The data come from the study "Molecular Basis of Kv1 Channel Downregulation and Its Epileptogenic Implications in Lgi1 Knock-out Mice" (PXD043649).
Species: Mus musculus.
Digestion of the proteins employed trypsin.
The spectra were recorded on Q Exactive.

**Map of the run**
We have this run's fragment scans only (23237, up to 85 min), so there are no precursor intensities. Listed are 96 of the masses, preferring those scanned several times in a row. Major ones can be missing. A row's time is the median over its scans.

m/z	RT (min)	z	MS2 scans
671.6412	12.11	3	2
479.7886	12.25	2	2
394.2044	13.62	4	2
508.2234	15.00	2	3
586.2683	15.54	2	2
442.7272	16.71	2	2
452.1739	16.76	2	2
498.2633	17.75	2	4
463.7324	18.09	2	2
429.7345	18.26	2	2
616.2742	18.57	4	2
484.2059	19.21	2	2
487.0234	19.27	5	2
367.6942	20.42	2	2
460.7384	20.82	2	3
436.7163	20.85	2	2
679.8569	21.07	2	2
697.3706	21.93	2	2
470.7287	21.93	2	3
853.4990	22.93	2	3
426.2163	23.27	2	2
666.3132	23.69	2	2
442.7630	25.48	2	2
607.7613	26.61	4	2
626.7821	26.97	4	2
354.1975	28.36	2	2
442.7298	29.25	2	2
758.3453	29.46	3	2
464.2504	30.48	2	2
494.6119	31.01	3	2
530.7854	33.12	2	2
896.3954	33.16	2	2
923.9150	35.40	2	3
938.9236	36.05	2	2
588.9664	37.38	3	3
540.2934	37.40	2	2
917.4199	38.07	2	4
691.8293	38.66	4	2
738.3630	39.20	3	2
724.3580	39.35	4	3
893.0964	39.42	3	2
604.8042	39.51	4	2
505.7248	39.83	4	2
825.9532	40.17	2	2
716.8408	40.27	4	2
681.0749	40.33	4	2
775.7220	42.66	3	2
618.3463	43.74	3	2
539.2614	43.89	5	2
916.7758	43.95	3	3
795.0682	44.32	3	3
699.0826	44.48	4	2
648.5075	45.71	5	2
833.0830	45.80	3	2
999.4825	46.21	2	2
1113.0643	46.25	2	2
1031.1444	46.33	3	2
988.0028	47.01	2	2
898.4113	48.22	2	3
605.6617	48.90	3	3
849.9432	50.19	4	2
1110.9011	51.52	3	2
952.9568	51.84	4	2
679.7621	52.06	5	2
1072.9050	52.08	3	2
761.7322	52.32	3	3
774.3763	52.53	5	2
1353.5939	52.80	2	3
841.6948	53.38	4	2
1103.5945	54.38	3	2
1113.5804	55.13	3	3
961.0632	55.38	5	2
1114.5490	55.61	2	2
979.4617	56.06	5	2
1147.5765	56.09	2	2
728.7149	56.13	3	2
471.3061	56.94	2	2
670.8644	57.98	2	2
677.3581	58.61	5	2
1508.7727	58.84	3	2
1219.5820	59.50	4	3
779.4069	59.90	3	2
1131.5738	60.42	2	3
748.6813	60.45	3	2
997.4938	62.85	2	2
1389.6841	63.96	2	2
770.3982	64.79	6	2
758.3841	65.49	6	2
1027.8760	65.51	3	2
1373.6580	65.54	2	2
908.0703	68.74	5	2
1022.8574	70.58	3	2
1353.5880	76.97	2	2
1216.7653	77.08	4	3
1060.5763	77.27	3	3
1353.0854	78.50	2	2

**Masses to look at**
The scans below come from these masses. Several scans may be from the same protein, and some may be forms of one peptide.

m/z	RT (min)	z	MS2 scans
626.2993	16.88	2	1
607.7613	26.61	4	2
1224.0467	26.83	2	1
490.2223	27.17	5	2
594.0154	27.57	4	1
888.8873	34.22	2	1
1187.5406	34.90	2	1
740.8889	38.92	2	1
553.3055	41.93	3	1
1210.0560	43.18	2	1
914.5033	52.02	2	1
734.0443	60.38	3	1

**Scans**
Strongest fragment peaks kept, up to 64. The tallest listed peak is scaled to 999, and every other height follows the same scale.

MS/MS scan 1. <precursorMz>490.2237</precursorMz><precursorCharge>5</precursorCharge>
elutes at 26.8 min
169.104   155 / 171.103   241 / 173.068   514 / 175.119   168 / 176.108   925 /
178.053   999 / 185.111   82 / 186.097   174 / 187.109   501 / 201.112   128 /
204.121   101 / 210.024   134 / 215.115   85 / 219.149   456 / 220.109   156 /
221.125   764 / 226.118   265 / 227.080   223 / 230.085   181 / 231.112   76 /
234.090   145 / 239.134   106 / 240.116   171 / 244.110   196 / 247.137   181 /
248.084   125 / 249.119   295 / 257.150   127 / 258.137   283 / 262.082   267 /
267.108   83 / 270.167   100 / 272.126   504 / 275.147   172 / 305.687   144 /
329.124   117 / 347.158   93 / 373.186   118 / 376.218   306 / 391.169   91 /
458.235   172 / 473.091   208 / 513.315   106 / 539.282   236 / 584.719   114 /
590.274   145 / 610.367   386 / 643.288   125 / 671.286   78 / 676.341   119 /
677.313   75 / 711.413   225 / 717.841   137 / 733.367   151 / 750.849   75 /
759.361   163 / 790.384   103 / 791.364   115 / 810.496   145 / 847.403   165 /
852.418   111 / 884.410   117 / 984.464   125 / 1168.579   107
Peaks accounted for: {"376.218": "y3", "539.282": "y4", "676.341": "y5", "226.118": "y5³⁺", "790.384": "y6", "984.464": "y7", "1168.579": "y9", "717.841": "y11²⁺", "791.364": "y12²⁺", "884.410": "y14²⁺", "643.288": "y15³⁺", "272.126": "b3", "759.361": "y12-CH4SO²⁺", "852.418": "y14-CH4SO²⁺"}
Putative peptide: GDVFTC(cam)SVM(ox)HEALH(cam)NHYTQK, probability 40%; or GDVFTC(cam)SVM(ox)HEALHNH(cam)YTQK, probability 30%; or something else, probability 30%

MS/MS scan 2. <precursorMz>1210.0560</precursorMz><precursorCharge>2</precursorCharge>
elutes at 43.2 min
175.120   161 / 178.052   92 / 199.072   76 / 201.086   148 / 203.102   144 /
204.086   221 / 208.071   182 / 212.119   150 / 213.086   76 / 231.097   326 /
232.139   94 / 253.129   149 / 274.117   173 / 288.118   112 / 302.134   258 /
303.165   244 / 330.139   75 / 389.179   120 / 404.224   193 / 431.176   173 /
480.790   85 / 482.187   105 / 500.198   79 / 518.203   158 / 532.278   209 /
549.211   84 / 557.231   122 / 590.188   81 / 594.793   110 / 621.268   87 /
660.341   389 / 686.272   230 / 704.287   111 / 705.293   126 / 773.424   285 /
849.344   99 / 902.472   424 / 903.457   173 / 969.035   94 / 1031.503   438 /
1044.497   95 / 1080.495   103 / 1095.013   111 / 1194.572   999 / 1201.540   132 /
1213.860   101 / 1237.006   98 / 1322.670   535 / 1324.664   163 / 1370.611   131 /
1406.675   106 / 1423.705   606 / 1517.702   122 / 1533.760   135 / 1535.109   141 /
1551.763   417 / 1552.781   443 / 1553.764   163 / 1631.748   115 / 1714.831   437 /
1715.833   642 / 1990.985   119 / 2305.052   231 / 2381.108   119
Peaks accounted for: {"175.120": "y1", "232.139": "y2", "404.224": "y4", "532.278": "y5", "660.341": "y6", "773.424": "y7", "902.472": "y8", "1031.503": "y9", "1194.572": "y10", "1322.670": "y11", "1423.705": "y12", "1551.763": "y13", "1714.831": "y14", "231.097": "b2", "302.134": "b3", "431.176": "b4", "518.203": "b5", "704.287": "b6", "1406.675": "y12-NH3", "1533.760": "y13-H2O", "213.086": "b2-H2O", "500.198": "b5-H2O", "686.272": "b6-H2O", "849.344": "b7-H2O", "203.102": "a2", "201.086": "int(EA)", "274.117": "int(SW)", "288.118": "int(AES)", "705.293": "b6 M+1", "1715.833": "y14 M+1"}
Putative peptide: TEAESWYQTKYEELQQTAGR with an M+1 precursor, probability 75%; or TEAESWYQ(deam)TKYEELQQTAGR, probability 15%
From: Keratin, type II cytoskeletal 5 (KRT5, P13647, Homo sapiens) (or a close relative), a common contaminant

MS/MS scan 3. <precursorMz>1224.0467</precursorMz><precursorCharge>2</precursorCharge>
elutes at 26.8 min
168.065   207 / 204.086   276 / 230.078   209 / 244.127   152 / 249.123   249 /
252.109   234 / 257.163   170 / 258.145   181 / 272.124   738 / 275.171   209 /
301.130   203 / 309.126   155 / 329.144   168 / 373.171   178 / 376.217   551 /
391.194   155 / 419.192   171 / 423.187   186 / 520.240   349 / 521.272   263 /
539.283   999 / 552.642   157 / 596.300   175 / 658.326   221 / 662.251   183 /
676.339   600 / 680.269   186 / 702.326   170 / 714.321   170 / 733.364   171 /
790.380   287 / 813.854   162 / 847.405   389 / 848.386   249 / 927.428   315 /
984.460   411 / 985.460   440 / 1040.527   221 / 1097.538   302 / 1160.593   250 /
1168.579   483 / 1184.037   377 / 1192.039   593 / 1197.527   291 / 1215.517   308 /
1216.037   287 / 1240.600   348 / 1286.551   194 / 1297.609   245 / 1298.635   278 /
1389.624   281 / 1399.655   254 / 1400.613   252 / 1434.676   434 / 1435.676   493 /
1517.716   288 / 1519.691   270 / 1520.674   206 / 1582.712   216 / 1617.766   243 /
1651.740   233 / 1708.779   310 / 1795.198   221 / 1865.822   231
Peaks accounted for: {"275.171": "y2", "376.217": "y3", "539.283": "y4", "676.339": "y5", "790.380": "y6", "984.460": "y7", "1097.538": "y8", "1168.579": "y9", "1297.609": "y10", "1434.676": "y11", "272.124": "b3", "419.192": "b4", "520.240": "b5", "680.269": "b6", "258.145": "y2-NH3", "521.272": "y4-H2O", "658.326": "y5-H2O", "1517.716": "y12-CH4SO", "662.251": "b6-H2O", "1286.551": "b12-CH4SO", "244.127": "a3", "391.194": "a4", "1192.039": "parent-CH4SO²⁺", "1215.517": "parent-NH3²⁺", "985.460": "y7 M+1", "1435.676": "y11 M+1"}
Putative peptide: GDVFTC(cam)SVM(ox)HEALH(cam)NHYTQK, probability 50%; or GDVFTC(cam)SVM(ox)HEALHNH(cam)YTQK, probability 20%; or something else, probability 30%

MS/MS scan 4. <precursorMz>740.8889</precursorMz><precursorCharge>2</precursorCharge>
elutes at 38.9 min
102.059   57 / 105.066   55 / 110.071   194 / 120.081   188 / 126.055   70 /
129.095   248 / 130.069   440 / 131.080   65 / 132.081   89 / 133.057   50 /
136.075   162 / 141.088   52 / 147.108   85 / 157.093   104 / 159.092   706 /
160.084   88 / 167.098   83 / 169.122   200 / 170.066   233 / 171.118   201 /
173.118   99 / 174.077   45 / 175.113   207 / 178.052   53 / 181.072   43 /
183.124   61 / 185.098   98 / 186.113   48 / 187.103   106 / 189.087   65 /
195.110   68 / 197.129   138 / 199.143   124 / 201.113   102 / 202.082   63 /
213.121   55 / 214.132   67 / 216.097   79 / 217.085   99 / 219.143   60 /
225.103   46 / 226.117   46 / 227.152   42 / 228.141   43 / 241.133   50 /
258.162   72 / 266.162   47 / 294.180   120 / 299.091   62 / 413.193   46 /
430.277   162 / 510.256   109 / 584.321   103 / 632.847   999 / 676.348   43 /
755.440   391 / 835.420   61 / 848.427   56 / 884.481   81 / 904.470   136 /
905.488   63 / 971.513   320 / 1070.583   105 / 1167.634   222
Peaks accounted for: {"430.277": "y4", "755.440": "y7", "884.481": "y8", "971.513": "y9", "1070.583": "y10", "1167.634": "y11", "584.321": "y11²⁺", "632.847": "y12²⁺", "217.085": "b2", "510.256": "b5", "189.087": "a2", "294.180": "int(PPV)"}
Putative peptide: SEPPVSEPLDVVGR, probability 99%
From: Phosphofurin acidic cluster sorting protein 1 (Pacs1, Q8K212)

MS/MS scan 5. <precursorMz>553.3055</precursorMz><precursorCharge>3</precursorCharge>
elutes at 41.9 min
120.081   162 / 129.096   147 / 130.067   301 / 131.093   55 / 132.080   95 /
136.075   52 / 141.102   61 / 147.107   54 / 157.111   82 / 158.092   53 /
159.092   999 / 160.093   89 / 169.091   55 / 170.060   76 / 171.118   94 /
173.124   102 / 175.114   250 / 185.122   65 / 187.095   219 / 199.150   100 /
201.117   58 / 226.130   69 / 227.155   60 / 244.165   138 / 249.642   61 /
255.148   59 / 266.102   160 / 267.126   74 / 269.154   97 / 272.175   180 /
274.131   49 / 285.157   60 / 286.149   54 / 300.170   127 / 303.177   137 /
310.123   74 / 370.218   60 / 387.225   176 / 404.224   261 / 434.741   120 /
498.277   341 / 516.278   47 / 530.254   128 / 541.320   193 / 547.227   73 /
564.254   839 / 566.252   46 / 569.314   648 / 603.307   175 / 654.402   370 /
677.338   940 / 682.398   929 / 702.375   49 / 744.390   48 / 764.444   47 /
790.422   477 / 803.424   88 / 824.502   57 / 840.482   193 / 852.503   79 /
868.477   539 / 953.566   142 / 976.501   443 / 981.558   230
Peaks accounted for: {"303.177": "y3", "404.224": "y4", "564.254": "y5", "677.338": "y6", "790.422": "y7", "976.501": "y8", "370.218": "b3", "498.277": "b4", "249.642": "b4²⁺", "569.314": "b5", "682.398": "b6", "868.477": "b7", "434.741": "b7²⁺", "981.558": "b8", "158.092": "y1-NH3", "286.149": "y3-NH3", "547.227": "y5-NH3", "120.081": "b2-NH3²⁺", "541.320": "a5", "654.402": "a6", "840.482": "a7", "953.566": "a8", "272.175": "int(IW-CO)", "300.170": "int(IW)", "159.092": "Imm-W"}
Putative peptide: RVNQAIWLLC(cam)TGAR, probability 99%
From: Small ribosomal subunit protein uS7 (Rps5, P97461)

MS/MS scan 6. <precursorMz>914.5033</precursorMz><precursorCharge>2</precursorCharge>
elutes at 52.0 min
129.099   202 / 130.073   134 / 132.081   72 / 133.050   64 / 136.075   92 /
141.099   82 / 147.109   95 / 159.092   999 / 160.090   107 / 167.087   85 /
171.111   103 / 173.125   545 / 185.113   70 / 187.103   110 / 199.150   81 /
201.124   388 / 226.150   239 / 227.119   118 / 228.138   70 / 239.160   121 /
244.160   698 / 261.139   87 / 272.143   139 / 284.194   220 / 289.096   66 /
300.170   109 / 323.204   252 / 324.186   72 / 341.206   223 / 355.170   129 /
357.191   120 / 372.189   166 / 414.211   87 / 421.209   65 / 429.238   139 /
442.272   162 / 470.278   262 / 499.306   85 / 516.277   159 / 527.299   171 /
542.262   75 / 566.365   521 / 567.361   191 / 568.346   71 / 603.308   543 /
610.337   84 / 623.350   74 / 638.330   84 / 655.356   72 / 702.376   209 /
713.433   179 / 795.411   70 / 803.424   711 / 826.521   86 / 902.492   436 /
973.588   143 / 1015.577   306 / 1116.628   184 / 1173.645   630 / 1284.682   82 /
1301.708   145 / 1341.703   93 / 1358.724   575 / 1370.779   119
Peaks accounted for: {"1173.645": "y9", "1301.708": "y10", "1358.724": "y11", "357.191": "b2", "470.278": "b3", "527.299": "b4", "655.356": "b5", "1284.682": "y10-NH3", "1341.703": "y11-NH3", "638.330": "b5-NH3", "159.092": "Imm-W"}
Putative peptide: K(ac)WLGQWAKQLC(cam)VIR, probability 30%; or something else, probability 70%
From: Actin filament-associated protein 1-like 2 (Afap1l2, Q5DTU0), if the peptide is right

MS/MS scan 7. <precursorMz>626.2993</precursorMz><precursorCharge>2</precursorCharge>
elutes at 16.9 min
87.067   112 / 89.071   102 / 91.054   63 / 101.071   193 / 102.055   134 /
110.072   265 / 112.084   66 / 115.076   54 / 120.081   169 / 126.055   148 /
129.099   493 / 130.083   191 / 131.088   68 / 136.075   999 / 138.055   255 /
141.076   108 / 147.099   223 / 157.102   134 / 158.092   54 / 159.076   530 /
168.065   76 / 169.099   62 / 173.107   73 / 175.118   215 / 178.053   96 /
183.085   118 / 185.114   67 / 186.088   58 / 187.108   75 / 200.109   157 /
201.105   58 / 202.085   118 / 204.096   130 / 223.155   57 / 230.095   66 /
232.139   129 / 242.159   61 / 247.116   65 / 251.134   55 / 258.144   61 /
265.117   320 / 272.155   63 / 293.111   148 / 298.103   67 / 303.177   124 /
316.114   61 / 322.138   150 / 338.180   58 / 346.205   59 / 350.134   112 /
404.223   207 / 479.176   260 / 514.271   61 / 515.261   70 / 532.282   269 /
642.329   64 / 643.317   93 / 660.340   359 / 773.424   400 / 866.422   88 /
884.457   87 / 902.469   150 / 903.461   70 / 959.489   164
Peaks accounted for: {"175.118": "y1", "232.139": "y2", "303.177": "y3", "404.223": "y4", "532.282": "y5", "660.340": "y6", "773.424": "y7", "902.469": "y8", "350.134": "b2", "479.176": "b3", "158.092": "y1-NH3", "514.271": "y5-H2O", "515.261": "y5-NH3", "642.329": "y6-H2O", "643.317": "y6-NH3", "884.457": "y8-H2O", "322.138": "a2", "101.071": "Imm-Q", "102.055": "Imm-E", "136.075": "Imm-Y"}
Putative peptide: (cam)-YEELQQTAGR, probability 60%; or YE(cam)ELQQTAGR, probability 10%; or something else, probability 30%
From: Keratin, type II cytoskeletal 5 (KRT5, P13647, Homo sapiens) (or a close relative), a common contaminant, if the peptide is right

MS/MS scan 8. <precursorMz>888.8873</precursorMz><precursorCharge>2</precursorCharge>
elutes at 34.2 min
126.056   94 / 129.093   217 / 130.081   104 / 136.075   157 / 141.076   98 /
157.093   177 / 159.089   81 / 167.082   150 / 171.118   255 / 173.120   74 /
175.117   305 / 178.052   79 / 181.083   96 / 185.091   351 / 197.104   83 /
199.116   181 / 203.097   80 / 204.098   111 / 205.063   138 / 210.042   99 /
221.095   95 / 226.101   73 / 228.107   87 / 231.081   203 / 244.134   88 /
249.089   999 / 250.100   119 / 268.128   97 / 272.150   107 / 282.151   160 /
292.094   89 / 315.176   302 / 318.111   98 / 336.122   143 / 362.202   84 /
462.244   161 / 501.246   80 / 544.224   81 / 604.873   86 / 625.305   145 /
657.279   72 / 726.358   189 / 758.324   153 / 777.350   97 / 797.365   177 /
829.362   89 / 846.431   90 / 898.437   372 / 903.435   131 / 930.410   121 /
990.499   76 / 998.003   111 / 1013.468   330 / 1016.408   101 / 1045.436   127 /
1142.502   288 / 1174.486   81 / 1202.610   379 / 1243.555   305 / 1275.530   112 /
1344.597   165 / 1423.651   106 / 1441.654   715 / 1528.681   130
Peaks accounted for: {"1016.408": "y9", "362.202": "b3", "136.075": "Imm-Y"}
Putative peptide: VVYENGVFM(ox)C(cam)AEGTGK, probability 30%; or something else, probability 70%
From: Dihydropyrimidinase-related protein 5 (Dpysl5, Q9EQF6), if the peptide is right

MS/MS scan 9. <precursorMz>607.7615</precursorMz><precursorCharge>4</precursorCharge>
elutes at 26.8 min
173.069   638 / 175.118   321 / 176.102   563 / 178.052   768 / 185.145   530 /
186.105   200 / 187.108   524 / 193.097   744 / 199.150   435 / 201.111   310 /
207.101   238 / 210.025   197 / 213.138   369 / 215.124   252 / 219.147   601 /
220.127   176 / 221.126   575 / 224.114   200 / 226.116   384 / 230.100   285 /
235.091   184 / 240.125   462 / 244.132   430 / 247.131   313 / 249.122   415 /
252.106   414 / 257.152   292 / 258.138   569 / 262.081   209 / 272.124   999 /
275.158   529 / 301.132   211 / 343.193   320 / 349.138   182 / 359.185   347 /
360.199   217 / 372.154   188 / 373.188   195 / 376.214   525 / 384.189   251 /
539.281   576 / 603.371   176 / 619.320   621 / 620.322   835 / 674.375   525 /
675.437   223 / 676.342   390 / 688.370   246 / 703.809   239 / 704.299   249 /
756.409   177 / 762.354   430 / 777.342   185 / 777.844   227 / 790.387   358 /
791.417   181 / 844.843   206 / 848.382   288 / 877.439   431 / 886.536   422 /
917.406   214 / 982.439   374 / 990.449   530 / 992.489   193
Peaks accounted for: {"376.214": "y3", "539.281": "y4", "676.342": "y5", "226.116": "y5³⁺", "790.387": "y6", "272.124": "b3", "244.132": "a3"}
Putative peptide: GDVFTC(cam)SVM(ox)HEALHNHYTQK + a potassium ion in place of a proton (+37.956 Da) (site open), probability 40%; or something else, probability 60%

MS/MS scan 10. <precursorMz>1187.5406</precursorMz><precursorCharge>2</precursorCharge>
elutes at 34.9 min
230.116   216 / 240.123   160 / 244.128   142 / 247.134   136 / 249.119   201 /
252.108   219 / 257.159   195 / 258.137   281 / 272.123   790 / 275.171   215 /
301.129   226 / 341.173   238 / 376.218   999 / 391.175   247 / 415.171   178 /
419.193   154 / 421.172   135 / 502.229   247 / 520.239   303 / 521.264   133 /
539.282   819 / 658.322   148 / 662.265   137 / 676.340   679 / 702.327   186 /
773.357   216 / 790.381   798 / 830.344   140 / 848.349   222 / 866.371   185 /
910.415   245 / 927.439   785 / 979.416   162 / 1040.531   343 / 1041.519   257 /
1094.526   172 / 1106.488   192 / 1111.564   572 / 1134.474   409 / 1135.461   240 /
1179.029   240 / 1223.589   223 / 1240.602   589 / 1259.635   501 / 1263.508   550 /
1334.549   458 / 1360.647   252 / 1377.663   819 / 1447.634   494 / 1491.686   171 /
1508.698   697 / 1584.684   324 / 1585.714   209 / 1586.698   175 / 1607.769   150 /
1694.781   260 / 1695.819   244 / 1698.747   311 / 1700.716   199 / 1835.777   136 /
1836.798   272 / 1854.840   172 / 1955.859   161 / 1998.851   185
Peaks accounted for: {"275.171": "y2", "376.218": "y3", "539.282": "y4", "676.340": "y5", "790.381": "y6", "927.439": "y7", "1040.531": "y8", "1111.564": "y9", "1240.602": "y10", "1377.663": "y11", "1508.698": "y12", "1607.769": "y13", "1854.840": "y15", "1955.859": "y16", "272.123": "b3", "419.193": "b4", "520.239": "b5", "866.371": "b8", "1134.474": "b10", "1263.508": "b11", "1334.549": "b12", "1447.634": "b13", "1584.684": "b14", "1698.747": "b15", "1835.777": "b16", "1998.851": "b17", "257.159": "y2-H2O", "521.264": "y4-H2O", "658.322": "y5-H2O", "773.357": "y6-NH3", "910.415": "y7-NH3", "1094.526": "y9-NH3", "1223.589": "y10-NH3", "1360.647": "y11-NH3", "1491.686": "y12-NH3", "502.229": "b5-H2O", "662.265": "b6-H2O", "848.349": "b8-H2O", "244.128": "a3", "1179.029": "parent-NH3²⁺", "252.108": "int(HN)", "301.129": "int(HY)", "415.171": "int(NHY)"}
Putative peptide: GDVFTC(cam)SVMHEALHNHYTQK, probability 99%

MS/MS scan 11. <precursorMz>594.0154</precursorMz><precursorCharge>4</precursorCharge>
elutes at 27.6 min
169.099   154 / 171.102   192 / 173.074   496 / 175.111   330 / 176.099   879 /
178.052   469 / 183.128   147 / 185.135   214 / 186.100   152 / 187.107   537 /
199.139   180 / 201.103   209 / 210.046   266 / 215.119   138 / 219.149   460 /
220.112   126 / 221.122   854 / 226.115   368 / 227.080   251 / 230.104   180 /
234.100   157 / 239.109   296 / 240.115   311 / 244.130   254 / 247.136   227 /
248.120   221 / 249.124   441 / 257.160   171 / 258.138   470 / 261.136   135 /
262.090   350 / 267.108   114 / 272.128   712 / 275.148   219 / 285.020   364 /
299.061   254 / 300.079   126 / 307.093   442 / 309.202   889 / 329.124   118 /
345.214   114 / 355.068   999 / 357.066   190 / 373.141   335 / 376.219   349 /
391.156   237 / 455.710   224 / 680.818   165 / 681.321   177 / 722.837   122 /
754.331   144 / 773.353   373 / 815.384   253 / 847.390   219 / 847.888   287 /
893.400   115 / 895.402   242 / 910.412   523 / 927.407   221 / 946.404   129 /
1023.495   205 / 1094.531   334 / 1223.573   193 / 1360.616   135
Peaks accounted for: {"376.219": "y3", "226.115": "y5³⁺", "773.353": "y6", "910.412": "y7", "455.710": "y7²⁺", "1023.495": "y8", "1094.531": "y9", "1223.573": "y10", "1360.616": "y11", "680.818": "y11²⁺", "754.331": "y12²⁺", "847.390": "y14²⁺", "927.407": "y15²⁺", "272.128": "b3", "257.160": "y2-H2O", "261.136": "y4-H2O²⁺", "893.400": "y7-NH3", "815.384": "y14-CH4SO²⁺", "895.402": "y15-CH4SO²⁺", "244.130": "a3", "681.321": "y11²⁺ M+1", "847.888": "y14²⁺ M+1"}
Putative peptide: GDVFTC(cam)SVM(ox)HEALHN(-nh3)HYTQK, probability 70%; or something else, probability 30%

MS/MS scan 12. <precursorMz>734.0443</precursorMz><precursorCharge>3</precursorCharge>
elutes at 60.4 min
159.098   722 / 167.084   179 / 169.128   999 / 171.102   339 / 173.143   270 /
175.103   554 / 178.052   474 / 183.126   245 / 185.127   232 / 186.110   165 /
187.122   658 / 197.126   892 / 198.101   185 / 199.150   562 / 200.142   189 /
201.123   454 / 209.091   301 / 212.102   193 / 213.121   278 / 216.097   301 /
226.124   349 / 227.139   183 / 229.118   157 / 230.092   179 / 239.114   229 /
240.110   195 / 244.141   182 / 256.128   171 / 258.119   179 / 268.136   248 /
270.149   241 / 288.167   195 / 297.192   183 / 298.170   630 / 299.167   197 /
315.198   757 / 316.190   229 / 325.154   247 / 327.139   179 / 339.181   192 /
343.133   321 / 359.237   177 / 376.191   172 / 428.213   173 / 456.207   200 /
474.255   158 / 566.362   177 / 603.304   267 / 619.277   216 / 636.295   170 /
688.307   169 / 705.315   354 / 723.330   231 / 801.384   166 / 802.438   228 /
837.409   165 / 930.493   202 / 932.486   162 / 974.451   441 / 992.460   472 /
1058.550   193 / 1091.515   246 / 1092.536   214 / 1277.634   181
Peaks accounted for: {"316.190": "y3", "1277.634": "y13", "216.097": "b2", "636.295": "b6", "723.330": "b7", "201.123": "y2-H2O", "298.170": "y3-H2O", "688.307": "y7-NH3", "456.207": "b5-NH3", "619.277": "b6-NH3", "705.315": "b7-H2O", "992.460": "b10-H2O", "1092.536": "b11-NH3"}
Putative peptide: QSSGLYSLSSVVSVTSSSQPVT, probability 60%; or something else, probability 40%

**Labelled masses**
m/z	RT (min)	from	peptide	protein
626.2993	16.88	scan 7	(cam)-YEELQQTAGR (uncertain)	KRT5 of Homo sapiens (or a close relative), a contaminant, if the peptide is right
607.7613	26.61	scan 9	GDVFTC(cam)SVM(ox)HEALHNHYTQK with a potassium ion in place of a proton (+37.956 Da); the site is not settled (only a guess)	-
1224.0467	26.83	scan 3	GDVFTC(cam)SVM(ox)HEALH(cam)NHYTQK (uncertain)	-
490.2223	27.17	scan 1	GDVFTC(cam)SVM(ox)HEALH(cam)NHYTQK (only a guess)	-
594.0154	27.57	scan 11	GDVFTC(cam)SVM(ox)HEALHN(-nh3)HYTQK (uncertain)	-
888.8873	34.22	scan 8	VVYENGVFM(ox)C(cam)AEGTGK (only a guess)	Dpysl5, if the peptide is right
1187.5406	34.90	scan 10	GDVFTC(cam)SVMHEALHNHYTQK	-
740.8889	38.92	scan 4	SEPPVSEPLDVVGR	Pacs1
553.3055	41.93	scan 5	RVNQAIWLLC(cam)TGAR	Rps5
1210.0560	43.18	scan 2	TEAESWYQTKYEELQQTAGR with an M+1 precursor (uncertain)	KRT5 of Homo sapiens (or a close relative), a contaminant
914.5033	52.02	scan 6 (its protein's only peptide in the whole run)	K(ac)WLGQWAKQLC(cam)VIR (only a guess)	Afap1l2, if the peptide is right (rests on one peptide)
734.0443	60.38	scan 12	QSSGLYSLSSVVSVTSSSQPVT (uncertain)	-